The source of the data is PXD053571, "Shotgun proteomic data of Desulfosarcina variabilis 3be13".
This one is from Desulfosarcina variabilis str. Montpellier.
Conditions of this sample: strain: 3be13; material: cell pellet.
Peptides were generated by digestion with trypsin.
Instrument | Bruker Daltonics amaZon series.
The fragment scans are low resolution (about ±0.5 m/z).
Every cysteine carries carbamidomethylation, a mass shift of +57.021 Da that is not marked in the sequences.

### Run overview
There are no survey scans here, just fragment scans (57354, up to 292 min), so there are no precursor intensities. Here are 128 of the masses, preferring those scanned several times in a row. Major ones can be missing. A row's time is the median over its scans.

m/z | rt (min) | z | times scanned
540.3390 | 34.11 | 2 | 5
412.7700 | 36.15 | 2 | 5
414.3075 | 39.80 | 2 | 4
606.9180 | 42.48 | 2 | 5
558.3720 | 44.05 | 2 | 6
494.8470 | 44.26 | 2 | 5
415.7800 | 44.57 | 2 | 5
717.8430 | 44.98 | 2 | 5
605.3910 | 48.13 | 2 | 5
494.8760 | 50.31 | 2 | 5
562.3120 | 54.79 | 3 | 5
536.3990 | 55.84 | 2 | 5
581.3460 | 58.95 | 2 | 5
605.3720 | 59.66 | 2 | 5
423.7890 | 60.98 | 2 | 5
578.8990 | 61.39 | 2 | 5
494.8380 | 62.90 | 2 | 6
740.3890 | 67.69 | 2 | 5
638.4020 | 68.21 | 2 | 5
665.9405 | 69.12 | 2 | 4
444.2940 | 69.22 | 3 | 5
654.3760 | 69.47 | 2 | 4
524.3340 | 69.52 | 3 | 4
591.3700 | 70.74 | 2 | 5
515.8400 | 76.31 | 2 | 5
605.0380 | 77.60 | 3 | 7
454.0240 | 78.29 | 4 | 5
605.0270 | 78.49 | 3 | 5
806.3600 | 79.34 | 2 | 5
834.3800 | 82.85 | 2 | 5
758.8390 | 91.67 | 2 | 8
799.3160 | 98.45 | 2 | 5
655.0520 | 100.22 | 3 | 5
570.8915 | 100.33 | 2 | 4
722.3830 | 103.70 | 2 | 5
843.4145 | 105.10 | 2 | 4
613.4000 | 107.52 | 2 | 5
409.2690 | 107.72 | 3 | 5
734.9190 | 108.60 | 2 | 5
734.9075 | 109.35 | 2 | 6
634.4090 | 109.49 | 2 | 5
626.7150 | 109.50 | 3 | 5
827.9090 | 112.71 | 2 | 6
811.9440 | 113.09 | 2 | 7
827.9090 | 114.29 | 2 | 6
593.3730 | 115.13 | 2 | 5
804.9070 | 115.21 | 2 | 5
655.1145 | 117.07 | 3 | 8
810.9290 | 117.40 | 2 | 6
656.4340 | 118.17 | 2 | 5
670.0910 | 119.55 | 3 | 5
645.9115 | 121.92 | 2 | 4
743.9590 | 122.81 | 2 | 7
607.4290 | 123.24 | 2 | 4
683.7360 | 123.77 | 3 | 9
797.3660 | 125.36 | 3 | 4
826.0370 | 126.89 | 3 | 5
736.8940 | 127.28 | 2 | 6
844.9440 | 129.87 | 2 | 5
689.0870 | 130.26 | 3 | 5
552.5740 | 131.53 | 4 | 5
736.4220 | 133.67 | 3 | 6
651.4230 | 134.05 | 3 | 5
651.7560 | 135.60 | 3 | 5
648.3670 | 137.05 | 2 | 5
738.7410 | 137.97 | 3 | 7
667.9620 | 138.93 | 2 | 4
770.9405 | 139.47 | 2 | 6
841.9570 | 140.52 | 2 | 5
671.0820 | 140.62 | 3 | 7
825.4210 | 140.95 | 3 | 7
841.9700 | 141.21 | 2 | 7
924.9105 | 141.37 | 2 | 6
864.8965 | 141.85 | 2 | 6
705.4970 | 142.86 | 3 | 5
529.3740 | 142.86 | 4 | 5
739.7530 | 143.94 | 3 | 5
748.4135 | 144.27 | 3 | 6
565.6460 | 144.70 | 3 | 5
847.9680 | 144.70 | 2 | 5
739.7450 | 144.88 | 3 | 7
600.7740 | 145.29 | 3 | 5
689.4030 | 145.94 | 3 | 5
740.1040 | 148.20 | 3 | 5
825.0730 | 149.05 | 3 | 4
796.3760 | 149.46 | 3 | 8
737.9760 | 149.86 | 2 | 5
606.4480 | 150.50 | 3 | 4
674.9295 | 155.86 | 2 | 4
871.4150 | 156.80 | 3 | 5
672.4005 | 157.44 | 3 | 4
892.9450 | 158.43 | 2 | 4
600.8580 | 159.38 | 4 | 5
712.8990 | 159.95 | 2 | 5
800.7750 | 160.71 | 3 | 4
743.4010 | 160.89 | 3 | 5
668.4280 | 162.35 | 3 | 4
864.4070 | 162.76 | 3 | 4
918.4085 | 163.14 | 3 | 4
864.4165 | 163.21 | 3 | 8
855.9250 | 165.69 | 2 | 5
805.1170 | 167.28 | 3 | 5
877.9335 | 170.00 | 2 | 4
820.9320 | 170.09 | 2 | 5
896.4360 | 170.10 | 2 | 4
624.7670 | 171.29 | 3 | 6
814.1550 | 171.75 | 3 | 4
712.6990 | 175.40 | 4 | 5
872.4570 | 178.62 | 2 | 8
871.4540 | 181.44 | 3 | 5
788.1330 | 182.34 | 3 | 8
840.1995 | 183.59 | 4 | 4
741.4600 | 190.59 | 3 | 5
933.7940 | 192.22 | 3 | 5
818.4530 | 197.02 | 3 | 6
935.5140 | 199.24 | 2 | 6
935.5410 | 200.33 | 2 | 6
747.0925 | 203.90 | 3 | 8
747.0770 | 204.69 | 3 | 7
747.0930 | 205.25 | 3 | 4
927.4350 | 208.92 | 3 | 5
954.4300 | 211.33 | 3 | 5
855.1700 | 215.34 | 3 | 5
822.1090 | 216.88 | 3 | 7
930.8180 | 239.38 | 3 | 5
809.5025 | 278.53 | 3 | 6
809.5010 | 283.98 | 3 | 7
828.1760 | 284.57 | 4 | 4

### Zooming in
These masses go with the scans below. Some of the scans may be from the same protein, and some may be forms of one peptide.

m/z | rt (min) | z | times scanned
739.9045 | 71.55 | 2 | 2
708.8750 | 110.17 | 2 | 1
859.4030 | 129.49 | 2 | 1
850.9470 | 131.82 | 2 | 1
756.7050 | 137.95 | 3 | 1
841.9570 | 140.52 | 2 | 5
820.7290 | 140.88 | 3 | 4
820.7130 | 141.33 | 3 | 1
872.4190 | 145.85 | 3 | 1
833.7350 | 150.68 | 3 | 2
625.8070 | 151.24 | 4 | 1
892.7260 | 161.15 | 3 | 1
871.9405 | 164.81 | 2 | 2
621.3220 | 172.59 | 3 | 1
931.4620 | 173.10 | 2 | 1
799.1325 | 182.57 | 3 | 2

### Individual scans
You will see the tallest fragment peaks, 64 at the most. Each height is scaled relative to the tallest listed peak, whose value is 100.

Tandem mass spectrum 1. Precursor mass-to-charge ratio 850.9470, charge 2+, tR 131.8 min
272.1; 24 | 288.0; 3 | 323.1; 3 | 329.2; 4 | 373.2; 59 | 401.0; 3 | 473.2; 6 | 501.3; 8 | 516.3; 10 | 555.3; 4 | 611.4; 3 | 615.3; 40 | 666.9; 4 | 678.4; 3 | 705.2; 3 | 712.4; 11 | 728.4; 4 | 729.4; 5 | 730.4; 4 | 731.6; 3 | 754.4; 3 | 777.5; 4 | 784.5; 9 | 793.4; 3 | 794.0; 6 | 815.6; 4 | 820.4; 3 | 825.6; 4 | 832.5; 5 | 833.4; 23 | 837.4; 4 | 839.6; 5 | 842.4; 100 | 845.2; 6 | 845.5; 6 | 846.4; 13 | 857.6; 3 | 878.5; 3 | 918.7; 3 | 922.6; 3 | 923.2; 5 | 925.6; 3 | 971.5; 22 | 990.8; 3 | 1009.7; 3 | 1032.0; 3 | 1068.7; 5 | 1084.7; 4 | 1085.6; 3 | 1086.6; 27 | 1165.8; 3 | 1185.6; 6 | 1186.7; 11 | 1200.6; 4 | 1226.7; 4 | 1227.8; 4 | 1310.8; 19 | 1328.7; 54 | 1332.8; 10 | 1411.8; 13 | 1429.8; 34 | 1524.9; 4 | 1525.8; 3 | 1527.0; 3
Fragment annotation: 272.1: y2 +PR, 373.2: y3 +T, 501.3: y4 +K, 615.3: y5 +N, 728.4: y6 +I, 971.5: y8 +DQ, 1084.7: y9 +L, 1185.6: y10 +T, 1332.8: y11 +F, 666.9: y11^2, 516.3: b5, 730.4: b7 +TL, 845.5: b8 +D, 1086.6: b10 +QI, 1200.6: b11 +N, 1328.7: b12 +K, 1429.8: b13 +T, 784.5: y14-18^2, 712.4: b7-18, 1068.7: b10-18, 1310.8: b12-18, 1411.8: b13-18, 842.4: p-18^2, 1085.6: y9 13C
Match: DGPVFTLDQINKTPR (confidence 0.99)
Protein: Heterodisulfide reductase subunit F (hdrF_1, A0A5K7Z998, Desulfosarcina widdelii)

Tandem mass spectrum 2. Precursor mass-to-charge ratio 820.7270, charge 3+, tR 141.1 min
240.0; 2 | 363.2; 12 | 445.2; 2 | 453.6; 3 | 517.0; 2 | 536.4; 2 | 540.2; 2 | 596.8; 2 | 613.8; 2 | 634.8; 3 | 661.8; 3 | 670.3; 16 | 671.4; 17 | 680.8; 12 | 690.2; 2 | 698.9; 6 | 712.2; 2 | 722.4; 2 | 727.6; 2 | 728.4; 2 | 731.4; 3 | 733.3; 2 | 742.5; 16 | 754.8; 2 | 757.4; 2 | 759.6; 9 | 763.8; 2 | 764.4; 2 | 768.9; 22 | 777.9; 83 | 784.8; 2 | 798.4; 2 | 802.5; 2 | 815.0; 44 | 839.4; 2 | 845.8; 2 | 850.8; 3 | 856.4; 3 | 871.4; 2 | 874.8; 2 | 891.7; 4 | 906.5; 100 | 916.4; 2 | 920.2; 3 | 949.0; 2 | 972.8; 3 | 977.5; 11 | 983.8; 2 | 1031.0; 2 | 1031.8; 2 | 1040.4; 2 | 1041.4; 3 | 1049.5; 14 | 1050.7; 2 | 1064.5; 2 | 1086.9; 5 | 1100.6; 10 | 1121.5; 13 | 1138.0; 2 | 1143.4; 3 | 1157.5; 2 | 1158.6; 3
Fragment annotation: 363.2: y3 +SEK, 906.5: y7, 977.5: y8 +A, 1064.5: y9 +S, 1121.5: y10 +G, 596.8: y11^2 +A, 680.8: y13^2 +PA, 874.8: y16^2 +CDL, 1138.0: y21^2, 1100.6: b11, 634.8: b13^2 +PA, 670.3: b14^2 +A, 698.9: b15^2 +G, 742.5: b16^2 +S, 777.9: b17^2 +A, 1049.5: b21^2, 768.9: b17-18^2, 815.0: p-18^3
Match: AGGLGKDICDLPAAGSAPEWMSEK (confidence 0.90)
Protein: a variant or close relative of Carbon monoxide dehydrogenase (cooS_3, A0A5K7ZYT8, Desulfosarcina ovata)

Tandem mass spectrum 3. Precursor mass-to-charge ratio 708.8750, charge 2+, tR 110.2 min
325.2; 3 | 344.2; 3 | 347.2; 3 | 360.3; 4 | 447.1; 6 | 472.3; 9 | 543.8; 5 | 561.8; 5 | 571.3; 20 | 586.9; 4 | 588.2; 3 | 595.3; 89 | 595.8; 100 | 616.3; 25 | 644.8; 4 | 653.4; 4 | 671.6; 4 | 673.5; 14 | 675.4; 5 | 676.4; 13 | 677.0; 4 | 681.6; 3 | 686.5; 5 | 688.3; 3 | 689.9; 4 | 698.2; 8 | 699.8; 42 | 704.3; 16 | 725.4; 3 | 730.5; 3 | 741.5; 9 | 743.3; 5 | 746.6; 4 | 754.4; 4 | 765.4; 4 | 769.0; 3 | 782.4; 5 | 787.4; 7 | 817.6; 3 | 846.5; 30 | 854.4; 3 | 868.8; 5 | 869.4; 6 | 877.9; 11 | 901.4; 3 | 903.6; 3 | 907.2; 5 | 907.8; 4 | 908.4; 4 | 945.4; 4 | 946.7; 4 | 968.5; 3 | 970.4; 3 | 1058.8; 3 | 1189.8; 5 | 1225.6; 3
Fragment annotation: 360.3: y4, 447.1: y5 +S, 676.4: y7 +ND, 846.5: y9 +GL, 945.4: y10 +V, 595.8: y12^2 +PF, 644.8: y13^2 +V, 673.5: y14^2 +G, 325.2: b4, 472.3: b5 +F, 571.3: b6 +V, 741.5: b8 +GL, 970.4: b10 +ND, 1225.6: b14-17, 699.8: p-18^2
Match: AGVPFVGLNDSGGAR (confidence 0.99)
Protein: Propionyl-CoA carboxylase beta chain (DSCW_37230, A0A5K7Z3H6, Desulfosarcina widdelii)

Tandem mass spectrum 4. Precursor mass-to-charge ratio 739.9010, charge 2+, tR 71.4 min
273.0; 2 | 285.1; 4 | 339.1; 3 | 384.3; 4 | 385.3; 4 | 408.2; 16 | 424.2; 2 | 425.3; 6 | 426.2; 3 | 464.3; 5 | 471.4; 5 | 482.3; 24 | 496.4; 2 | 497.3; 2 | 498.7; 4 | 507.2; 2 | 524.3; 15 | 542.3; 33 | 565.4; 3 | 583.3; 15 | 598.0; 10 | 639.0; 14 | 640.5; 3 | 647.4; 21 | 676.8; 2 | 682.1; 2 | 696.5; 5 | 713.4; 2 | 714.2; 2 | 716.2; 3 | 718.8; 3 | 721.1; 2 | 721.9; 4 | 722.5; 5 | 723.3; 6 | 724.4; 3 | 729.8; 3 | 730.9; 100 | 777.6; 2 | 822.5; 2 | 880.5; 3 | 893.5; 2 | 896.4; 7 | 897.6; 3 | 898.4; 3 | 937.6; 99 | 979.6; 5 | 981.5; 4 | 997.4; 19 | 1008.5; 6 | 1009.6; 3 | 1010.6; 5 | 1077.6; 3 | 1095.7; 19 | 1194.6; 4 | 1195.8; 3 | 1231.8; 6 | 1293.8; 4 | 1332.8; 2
Fragment annotation: 482.3: y4, 583.3: y5 +T, 937.6: y9, 1008.5: y10 +A, 1095.7: y11 +S, 1194.6: y12 +V, 598.0: y12^2, 1293.8: y13 +V, 647.4: y13^2, 285.1: b3 +GQV, 384.3: b4 +V, 471.4: b5 +S, 542.3: b6 +A, 896.4: b10, 997.4: b11 +T, 1231.8: b13 +PH, 1332.8: b14 +T, 464.3: y4-18, 565.4: y5-18, 822.5: y8-18, 524.3: b6-18, 979.6: b11-18, 730.9: p-18^2, 897.6: b10 13C, 1009.6: y10 13C, 1195.8: y12 13C
Match: GQVVSAPGSITPHTK (confidence 0.99)
Protein: Elongation factor Tu (tuf_2, A0A5K7ZFM5, Desulfosarcina widdelii)

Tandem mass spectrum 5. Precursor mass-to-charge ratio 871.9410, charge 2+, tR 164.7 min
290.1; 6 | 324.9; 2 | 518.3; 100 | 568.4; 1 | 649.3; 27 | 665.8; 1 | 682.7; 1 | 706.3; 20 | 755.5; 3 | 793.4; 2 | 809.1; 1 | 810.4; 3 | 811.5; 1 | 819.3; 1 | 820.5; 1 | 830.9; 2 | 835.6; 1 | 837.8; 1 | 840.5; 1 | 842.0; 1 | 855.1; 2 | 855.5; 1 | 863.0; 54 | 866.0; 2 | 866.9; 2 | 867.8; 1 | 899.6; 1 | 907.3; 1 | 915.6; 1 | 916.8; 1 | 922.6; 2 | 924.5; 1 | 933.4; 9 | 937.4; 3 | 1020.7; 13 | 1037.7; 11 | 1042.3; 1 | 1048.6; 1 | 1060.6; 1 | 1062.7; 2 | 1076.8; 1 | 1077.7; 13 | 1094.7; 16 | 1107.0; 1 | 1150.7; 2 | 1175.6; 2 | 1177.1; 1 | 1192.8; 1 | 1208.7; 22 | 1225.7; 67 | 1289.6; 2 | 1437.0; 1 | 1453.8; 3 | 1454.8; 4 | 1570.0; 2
Fragment annotation: 290.1: y2 +DR, 518.3: y4 +PM, 649.3: y5 +M, 706.3: y6 +G, 933.4: y8 +NL, 810.4: b7, 924.5: b8 +N, 1037.7: b9 +L, 1094.7: b10 +G, 1225.7: b11 +M, 1453.8: b13 +PM, 1020.7: b9-17, 1077.7: b10-17, 1208.7: b11-17, 863.0: p-18^2, 811.5: b7 13C
Match: QVNILLENLGMPMDR (confidence 0.99)
Protein: CO dehydrogenase/acetyl-CoA synthase delta subunit TIM barrel domain-containing protein (DSCO28_59750, A0A5K7ZYR5, Desulfosarcina ovata)

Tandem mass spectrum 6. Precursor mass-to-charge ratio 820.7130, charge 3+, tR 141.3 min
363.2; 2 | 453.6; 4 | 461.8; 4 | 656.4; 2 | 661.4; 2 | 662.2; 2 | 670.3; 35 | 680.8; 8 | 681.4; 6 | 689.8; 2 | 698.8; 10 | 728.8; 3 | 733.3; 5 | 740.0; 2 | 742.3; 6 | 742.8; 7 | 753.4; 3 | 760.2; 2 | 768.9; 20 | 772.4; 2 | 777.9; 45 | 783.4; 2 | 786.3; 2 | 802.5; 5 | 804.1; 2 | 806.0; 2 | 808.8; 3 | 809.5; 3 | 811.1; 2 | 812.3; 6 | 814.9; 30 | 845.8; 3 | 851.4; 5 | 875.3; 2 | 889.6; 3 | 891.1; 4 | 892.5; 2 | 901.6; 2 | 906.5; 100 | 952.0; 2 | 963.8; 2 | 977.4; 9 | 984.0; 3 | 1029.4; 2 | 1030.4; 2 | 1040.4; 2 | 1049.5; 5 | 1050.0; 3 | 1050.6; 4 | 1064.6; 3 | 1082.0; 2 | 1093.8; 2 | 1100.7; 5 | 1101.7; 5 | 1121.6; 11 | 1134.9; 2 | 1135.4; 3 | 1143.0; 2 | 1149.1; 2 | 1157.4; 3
Same precursor as scan 2 and at about the same time. Shared peaks include scan 2's b15^2, b17^2, y3, y7, y8, y9, y10 and y13^2.
Fragment annotation: 363.2: y3 +SEK, 809.5: y6 +EWM, 906.5: y7 +P, 977.4: y8 +A, 1064.6: y9 +S, 1121.6: y10 +G, 680.8: y13^2 +PAA, 1100.7: b11, 670.3: b14^2 +PAA, 698.8: b15^2 +G, 777.9: b17^2 +SA, 891.1: b19^2 +PE, 984.0: b20^2 +W, 768.9: b17-18^2, 814.9: p-18^3, 1101.7: b11 13C
Match: AGGLGKDICDLPAAGSAPEWMSEK (confidence 0.90)
Protein: a variant or close relative of Carbon monoxide dehydrogenase (cooS_3, A0A5K7ZYT8, Desulfosarcina ovata)

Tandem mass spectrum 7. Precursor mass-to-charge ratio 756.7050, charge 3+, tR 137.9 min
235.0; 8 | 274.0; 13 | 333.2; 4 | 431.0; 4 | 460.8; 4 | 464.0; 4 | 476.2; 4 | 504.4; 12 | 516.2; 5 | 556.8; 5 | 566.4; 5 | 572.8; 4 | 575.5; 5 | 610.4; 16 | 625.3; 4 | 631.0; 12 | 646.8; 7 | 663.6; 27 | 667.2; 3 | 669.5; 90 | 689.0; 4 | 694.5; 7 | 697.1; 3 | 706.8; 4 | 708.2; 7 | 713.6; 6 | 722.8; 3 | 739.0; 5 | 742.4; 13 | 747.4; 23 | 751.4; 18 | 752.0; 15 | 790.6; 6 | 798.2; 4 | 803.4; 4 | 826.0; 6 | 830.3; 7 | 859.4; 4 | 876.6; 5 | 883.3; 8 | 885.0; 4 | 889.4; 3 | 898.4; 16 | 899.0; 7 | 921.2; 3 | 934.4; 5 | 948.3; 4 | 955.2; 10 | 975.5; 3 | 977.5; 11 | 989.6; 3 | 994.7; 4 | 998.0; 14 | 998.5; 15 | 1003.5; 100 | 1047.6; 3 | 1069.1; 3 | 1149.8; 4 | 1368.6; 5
Fragment annotation: 504.4: y4, 747.4: y6 +QD, 876.6: y7 +E, 977.5: y8 +T, 752.0: y13^2, 898.4: y15^2 +HR, 955.2: y16^2 +I, 1003.5: y17^2 +P, 669.5: y17^3, 1069.1: y18^2 +M, 610.4: b5, 934.4: b8 +RPA, 516.2: b9^2 +P, 572.8: b10^2 +L, 697.1: b12^2 +FT, 883.3: b15^2 +EQD, 998.0: b17^2 +TE, 1047.6: b18^2 +V, 859.4: y7-17, 694.5: y12-18^2, 994.7: y17-18^2, 663.6: y17-18^3, 235.0: a2
Match: MMPIHRPAPLFTEQDTEVR (confidence 0.99)
Protein: ATP synthase subunit beta (atpD, A0A5K7ZGR2, Desulfosarcina widdelii)

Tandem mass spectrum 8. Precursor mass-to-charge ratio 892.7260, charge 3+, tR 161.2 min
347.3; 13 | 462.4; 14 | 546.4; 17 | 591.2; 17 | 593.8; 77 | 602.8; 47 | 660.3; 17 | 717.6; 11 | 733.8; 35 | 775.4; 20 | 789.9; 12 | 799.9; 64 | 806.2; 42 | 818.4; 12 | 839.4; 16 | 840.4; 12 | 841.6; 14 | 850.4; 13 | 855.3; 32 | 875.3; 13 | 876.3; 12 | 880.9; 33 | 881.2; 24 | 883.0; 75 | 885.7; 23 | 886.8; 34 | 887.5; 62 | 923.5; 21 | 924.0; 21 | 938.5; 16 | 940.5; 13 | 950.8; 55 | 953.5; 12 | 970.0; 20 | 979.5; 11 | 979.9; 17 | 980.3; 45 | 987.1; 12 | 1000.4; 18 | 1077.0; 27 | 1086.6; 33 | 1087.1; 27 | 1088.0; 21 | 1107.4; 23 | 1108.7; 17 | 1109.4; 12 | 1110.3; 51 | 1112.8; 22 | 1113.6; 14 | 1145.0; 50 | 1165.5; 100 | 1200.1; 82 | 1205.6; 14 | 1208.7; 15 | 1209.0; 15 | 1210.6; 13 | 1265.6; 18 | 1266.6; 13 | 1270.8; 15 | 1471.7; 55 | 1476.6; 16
Fragment annotation: 347.3: y3 +AEK, 462.4: y4 +D, 591.2: y5 +E, 775.4: y7 +AL, 938.5: y8 +Y, 602.8: y10^2 +EH, 660.3: y11^2 +D, 733.8: y12^2 +F, 855.3: y14^2 +IE, 923.5: y15^2 +H, 980.3: y16^2 +I, 1087.1: y18^2 +N[Deamidated]V, 1145.0: y19^2 +D, 1208.7: y20^2 +Q, 806.2: y20^3, 1210.6: b10, 987.1: b16^2, 1165.5: b19^2 +LED, 1265.6: b21^2 +AE, 886.8: p-18^3
Match: MEQDN[Deamidated]VIHIEFDEHYALEDAEK (confidence 0.60) / MEQ[Deamidated]DNVIHIEFDEHYALEDAEK (confidence 0.15)
Positional isomers that this scan does not fully resolve.
Protein: Carbon monoxide dehydrogenase (cooS_3, A0A5K7ZYT8, Desulfosarcina ovata), if the peptide is right

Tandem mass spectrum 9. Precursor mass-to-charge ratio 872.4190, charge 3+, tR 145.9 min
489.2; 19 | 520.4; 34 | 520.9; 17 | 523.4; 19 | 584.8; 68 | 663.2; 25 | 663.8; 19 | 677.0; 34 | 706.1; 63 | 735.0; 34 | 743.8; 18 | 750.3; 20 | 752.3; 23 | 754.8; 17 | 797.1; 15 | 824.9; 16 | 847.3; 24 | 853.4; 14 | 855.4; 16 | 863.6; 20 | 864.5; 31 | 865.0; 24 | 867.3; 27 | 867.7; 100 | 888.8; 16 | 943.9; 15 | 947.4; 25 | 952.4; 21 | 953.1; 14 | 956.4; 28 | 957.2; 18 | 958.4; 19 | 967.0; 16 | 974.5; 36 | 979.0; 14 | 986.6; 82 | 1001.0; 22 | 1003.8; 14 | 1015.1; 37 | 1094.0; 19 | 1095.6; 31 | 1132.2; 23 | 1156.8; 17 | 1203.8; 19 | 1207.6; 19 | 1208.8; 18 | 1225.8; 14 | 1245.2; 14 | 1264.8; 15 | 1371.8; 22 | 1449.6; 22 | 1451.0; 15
Fragment annotation: no assignments
Match: no confident match

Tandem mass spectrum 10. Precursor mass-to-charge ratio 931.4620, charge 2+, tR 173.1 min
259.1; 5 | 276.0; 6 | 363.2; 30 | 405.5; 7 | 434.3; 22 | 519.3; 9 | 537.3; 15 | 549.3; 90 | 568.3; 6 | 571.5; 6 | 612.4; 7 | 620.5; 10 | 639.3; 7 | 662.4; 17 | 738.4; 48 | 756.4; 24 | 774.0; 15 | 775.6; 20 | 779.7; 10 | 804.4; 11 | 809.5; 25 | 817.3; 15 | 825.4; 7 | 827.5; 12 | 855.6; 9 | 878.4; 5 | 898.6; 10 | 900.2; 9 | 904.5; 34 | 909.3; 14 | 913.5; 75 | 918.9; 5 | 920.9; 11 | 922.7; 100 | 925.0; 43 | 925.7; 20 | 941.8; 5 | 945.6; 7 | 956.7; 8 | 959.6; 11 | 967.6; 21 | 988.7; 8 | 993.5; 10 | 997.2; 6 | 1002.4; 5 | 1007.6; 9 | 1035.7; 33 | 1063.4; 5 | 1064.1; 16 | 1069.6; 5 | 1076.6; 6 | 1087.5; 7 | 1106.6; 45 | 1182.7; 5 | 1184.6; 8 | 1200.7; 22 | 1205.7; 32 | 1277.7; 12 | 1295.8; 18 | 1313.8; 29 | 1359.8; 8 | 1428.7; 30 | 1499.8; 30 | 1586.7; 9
Fragment annotation: 363.2: y3 +STR, 434.3: y4 +A, 549.3: y5 +D, 662.4: y6 +L, 775.6: y7 +L, 904.5: y8 +E, 1035.7: y9 +M, 1106.6: y10 +A, 1205.7: y11 +V, 756.4: b9, 827.5: b10 +A, 1087.5: b12 +ME, 1200.7: b13 +L, 1313.8: b14 +L, 1428.7: b15 +D, 1499.8: b16 +A, 259.1: y2-17, 568.3: b7-18, 639.3: b8-18, 738.4: b9-18, 809.5: b10-18, 1069.6: b12-18, 1182.7: b13-18, 1295.8: b14-18, 922.7: p-18^2
Match: LGEGTGAAVAMELLDASTR (confidence 0.99)
Protein: Nicotinate-nucleotide--dimethylbenzimidazole phosphoribosyltransferase (cobT, A0A5K7ZQ19, Desulfosarcina ovata)

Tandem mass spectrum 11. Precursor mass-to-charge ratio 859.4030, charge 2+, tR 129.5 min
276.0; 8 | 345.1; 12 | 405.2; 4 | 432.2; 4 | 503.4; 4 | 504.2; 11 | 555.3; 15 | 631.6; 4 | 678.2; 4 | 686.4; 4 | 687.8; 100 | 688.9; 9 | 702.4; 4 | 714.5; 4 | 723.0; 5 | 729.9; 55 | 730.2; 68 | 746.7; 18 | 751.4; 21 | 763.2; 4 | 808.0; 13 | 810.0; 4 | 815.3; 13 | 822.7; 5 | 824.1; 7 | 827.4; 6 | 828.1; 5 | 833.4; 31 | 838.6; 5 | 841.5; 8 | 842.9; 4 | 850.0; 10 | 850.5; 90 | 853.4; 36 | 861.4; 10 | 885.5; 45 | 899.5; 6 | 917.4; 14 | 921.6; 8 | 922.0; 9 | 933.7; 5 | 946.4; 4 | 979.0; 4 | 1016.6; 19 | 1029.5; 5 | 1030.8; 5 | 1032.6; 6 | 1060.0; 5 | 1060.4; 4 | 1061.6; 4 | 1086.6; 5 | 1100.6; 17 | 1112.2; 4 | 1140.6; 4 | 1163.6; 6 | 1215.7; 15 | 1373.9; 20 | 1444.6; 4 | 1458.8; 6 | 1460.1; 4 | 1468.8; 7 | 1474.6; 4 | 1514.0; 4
Fragment annotation: 432.2: y4, 503.4: y5 +A, 885.5: y9, 1016.6: y10 +M, 1163.6: y11 +M[Oxidation], 1373.9: y13 +PI, 687.8: y13^2, 723.0: y14^2 +A, 751.4: y15^2 +G, 345.1: b4, 555.3: b6 +PI, 702.4: b7 +M[Oxidation], 833.4: b8 +M, 1029.5: b10 +PV, 1086.6: b11 +G, 1215.7: b12 +E, 815.3: b8-18, 1468.8: b15-18, 1458.8: a15, 850.5: p-18^2
Match: DTGAPIM[Oxidation]MPVGEASLGR (confidence 0.85) / DTGAPIMM[Oxidation]PVGEASLGR (confidence 0.10)
Positional isomers that this scan does not fully resolve.
Protein: a variant or close relative of ATP synthase subunit beta (atpD, A0A5K7ZGR2, Desulfosarcina widdelii)

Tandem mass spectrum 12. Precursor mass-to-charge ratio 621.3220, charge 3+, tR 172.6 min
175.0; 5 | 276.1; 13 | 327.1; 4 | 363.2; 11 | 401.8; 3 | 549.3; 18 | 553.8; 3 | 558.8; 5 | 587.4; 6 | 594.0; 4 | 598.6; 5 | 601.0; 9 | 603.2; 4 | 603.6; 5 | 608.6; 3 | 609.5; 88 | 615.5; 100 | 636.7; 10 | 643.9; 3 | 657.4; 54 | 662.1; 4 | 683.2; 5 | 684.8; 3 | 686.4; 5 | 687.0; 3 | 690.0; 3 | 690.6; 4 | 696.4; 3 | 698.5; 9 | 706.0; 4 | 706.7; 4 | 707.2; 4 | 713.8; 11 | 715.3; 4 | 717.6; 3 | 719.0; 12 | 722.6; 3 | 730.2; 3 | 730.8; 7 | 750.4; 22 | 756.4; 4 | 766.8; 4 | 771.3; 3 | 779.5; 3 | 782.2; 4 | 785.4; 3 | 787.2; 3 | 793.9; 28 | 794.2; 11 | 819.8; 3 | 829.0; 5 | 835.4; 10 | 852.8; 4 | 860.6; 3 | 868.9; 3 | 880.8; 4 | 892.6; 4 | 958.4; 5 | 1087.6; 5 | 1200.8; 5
Same neutral mass as scan 10, at another charge. The peaks in common include scan 10's b9, b12, y3 and y5.
Fragment annotation: 175.0: y1 +R, 276.1: y2 +T, 363.2: y3 +S, 549.3: y5 +DA, 553.8: y10^2, 603.6: y11^2 +V, 756.4: b9, 958.4: b11 +AM, 1087.6: b12 +E, 601.0: b13^2 +L, 750.4: b16^2 +LDA, 793.9: b17^2 +S, 835.4: b18-18^2, 657.4: b8 or b14^2, 615.5: p-18^3
Match: LGEGTGAAVAMELLDASTR (confidence 0.99)
Protein: Nicotinate-nucleotide--dimethylbenzimidazole phosphoribosyltransferase (cobT, A0A5K7ZQ19, Desulfosarcina ovata)

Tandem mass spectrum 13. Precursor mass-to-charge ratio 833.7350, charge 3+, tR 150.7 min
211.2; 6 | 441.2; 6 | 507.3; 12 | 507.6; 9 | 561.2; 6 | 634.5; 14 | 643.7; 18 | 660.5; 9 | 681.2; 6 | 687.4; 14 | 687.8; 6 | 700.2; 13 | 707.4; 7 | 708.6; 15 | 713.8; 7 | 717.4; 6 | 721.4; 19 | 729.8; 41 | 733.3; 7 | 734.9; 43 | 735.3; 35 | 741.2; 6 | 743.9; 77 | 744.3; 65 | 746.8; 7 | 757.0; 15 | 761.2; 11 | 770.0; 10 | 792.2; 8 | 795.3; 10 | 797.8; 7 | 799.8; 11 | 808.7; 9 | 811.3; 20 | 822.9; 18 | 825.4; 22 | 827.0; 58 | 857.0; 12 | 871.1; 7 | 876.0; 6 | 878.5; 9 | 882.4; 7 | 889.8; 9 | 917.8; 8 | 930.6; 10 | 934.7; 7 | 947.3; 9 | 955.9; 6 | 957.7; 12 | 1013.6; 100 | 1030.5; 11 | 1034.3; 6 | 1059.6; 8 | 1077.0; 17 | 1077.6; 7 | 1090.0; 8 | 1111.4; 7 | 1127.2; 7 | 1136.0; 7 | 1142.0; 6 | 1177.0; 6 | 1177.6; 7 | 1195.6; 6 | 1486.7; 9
Fragment annotation: 441.2: y3 +YMK, 1013.6: y8, 507.3: y8^2, 733.3: y12^2, 811.3: y14^2 +GV, 876.0: y15^2 +E, 955.9: y16^2 +C, 1077.0: y18^2 +EI, 761.2: y19^3 +K, 878.5: b7, 643.7: b11^2, 1486.7: b13 +SI, 743.9: b13^2, 857.0: b15^2 +PE, 1030.5: b18^2 +QAF, 1111.4: b19^2 +Y, 1177.0: b20^2 +M, 1195.6: y10-18, 734.9: b13-18^2, 721.4: a6, 687.4: b12^2 or b18^3
Match: AFKEICEGVHDSIPEQAFYMK (confidence 0.99)
Protein: ATP synthase subunit beta (atpD, A0A5K7ZGR2, Desulfosarcina widdelii)

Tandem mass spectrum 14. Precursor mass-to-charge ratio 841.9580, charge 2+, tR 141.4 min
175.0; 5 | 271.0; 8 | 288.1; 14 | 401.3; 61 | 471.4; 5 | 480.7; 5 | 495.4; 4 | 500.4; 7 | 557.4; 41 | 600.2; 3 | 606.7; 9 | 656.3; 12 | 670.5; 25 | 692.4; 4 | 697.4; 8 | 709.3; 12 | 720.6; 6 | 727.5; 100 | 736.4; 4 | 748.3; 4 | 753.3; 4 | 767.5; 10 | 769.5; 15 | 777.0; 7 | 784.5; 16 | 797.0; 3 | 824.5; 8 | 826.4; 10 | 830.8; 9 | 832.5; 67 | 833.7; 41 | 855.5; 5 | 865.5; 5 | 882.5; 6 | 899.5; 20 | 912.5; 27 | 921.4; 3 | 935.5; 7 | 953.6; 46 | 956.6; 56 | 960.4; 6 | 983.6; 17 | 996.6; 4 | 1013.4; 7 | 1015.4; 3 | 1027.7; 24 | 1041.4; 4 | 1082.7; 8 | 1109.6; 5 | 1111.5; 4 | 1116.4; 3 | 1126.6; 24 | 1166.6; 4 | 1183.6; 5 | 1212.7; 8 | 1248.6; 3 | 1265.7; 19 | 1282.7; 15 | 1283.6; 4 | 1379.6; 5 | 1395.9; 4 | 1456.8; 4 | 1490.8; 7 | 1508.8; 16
Fragment annotation: 175.0: y1 +R, 288.1: y2 +L, 401.3: y3 +L, 557.4: y5 +GV, 670.5: y6 +I, 784.5: y7 +N, 956.6: y9 +GD, 1027.7: y10 +A, 1212.7: y12 +GQ, 606.7: y12^2, 1456.8: y14 +DE, 471.4: b4, 656.3: b6 +GQ, 727.5: b7 +A, 1013.4: b10 +GDN, 1126.6: b11 +I, 1183.6: b12 +G, 1282.7: b13 +V, 1395.9: b14 +L, 1508.8: b15 +L, 709.3: b7-18, 996.6: b10-17, 1109.6: b11-17, 1166.6: b12-17, 1265.7: b13-17, 1490.8: b15-18, 767.5: b8-17 or y7-17, 899.5: b9 or y8, 832.5: p-18^2, 1283.6: b13 13C
Match: LLDEGQAGDNIGVLLR (confidence 0.99)
Protein: Elongation factor Tu (tuf_2, A0A5K7ZFM5, Desulfosarcina widdelii)

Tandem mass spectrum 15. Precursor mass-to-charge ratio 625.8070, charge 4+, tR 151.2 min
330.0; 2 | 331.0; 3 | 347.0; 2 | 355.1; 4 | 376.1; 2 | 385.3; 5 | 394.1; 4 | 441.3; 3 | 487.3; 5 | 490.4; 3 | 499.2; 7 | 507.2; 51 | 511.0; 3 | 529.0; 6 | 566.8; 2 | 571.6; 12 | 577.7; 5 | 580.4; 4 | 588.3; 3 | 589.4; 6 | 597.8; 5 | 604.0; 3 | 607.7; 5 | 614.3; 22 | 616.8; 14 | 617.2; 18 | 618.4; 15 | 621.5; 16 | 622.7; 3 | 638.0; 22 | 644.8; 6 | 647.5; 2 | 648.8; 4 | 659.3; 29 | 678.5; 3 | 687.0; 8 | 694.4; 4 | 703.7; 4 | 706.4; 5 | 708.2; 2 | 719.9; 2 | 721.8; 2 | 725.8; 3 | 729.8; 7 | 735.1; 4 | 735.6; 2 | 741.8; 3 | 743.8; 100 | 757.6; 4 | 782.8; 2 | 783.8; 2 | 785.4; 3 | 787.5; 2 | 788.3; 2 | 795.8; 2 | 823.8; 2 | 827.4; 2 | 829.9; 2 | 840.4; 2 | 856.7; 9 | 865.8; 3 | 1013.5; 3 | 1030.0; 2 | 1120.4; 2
Fragment annotation: 441.3: y3 +YMK, 588.3: y4 +F, 659.3: y5 +A, 787.5: y6 +Q, 1013.5: y8 +PE, 507.2: y8^2, 589.4: b5, 743.8: b13^2, 856.7: b15^2 +PE, 571.6: b15^3, 614.3: b16^3 +Q, 638.0: b17^3 or y16^3
Match: AFKEICEGVHDSIPEQAFYMK with an M+1 precursor (confidence 0.99)
Protein: ATP synthase subunit beta (atpD, A0A5K7ZGR2, Desulfosarcina widdelii)

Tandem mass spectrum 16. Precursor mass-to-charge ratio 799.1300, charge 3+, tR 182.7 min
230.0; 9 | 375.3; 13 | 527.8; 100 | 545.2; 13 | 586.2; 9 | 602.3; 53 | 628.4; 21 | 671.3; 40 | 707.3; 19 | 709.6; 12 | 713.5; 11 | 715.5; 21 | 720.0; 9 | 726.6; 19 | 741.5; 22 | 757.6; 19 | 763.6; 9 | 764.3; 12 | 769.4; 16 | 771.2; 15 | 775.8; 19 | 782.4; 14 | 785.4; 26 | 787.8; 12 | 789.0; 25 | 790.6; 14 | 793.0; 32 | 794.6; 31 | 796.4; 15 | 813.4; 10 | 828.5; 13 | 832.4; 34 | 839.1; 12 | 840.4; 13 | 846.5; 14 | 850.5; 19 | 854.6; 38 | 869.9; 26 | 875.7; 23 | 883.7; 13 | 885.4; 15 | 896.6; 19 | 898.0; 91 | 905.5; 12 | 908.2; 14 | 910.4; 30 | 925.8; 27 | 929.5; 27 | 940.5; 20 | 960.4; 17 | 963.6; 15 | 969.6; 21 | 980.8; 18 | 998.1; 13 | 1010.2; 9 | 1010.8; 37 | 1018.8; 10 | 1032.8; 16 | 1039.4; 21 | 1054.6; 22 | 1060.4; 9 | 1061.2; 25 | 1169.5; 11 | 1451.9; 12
Fragment annotation: 375.3: y3 +VTR, 602.3: y6 +GGI, 715.5: y7 +I, 1054.6: y10 +PEL, 527.8: y10^2, 763.6: y14^2, 628.4: b6, 741.5: b7 +L, 969.6: b9 +EV, 671.3: b12^2 +EQD, 720.0: b13^2 +P, 1010.8: b19^2, 713.5: a7, 832.4: b15-18^2 or b15-17^2, 793.0: p-18^3
Match: TGKDIILEVEQDPELIGGIVTR (confidence 0.99)
Protein: ATP synthase subunit delta (atpH, A0A5K7ZCW4, Desulfosarcina widdelii)

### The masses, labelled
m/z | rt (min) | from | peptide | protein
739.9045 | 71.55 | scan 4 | GQVVSAPGSITPHTK | Elongation factor Tu (A0A5K7ZFM5)
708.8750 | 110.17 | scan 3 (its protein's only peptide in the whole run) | AGVPFVGLNDSGGAR | Propionyl-CoA carboxylase beta chain (A0A5K7Z3H6) (rests on one peptide)
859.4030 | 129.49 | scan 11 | DTGAPIM[Oxidation]MPVGEASLGR (site uncertain) | a variant or close relative of atpD
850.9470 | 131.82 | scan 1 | DGPVFTLDQINKTPR | Heterodisulfide reductase subunit F (A0A5K7Z998)
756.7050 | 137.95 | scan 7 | MMPIHRPAPLFTEQDTEVR | atpD
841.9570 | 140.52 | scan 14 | LLDEGQAGDNIGVLLR | Elongation factor Tu (A0A5K7ZFM5)
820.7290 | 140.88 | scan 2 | AGGLGKDICDLPAAGSAPEWMSEK | a variant or close relative of Carbon monoxide dehydrogenase (A0A5K7ZYT8)
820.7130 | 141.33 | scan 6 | AGGLGKDICDLPAAGSAPEWMSEK | a variant or close relative of Carbon monoxide dehydrogenase (A0A5K7ZYT8)
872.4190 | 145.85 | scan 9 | no label | -
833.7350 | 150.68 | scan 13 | AFKEICEGVHDSIPEQAFYMK | atpD
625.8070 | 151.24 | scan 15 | AFKEICEGVHDSIPEQAFYMK with an M+1 precursor | atpD
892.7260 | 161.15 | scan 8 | MEQDN[Deamidated]VIHIEFDEHYALEDAEK (uncertain) | Carbon monoxide dehydrogenase (A0A5K7ZYT8), if the peptide is right
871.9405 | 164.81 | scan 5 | QVNILLENLGMPMDR | CO dehydrogenase/acetyl-CoA synthase delta subunit TIM barrel domain-containing protein (A0A5K7ZYR5)
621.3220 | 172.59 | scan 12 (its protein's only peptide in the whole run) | LGEGTGAAVAMELLDASTR | cobT (rests on one peptide)
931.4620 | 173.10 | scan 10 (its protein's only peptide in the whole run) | LGEGTGAAVAMELLDASTR | cobT (rests on one peptide)
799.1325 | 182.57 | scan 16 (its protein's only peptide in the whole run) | TGKDIILEVEQDPELIGGIVTR | atpH (rests on one peptide)

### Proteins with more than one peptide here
- Scans 4 and 14: 2 peptides of Elongation factor Tu (tuf_2, A0A5K7ZFM5, Desulfosarcina widdelii). These scans cover residues 268-283 and 293-307 of its 397 residues.
- Scans 7, 11, 13 and 15: 3 peptides of ATP synthase subunit beta (atpD, A0A5K7ZGR2, Desulfosarcina widdelii) or of its close relatives.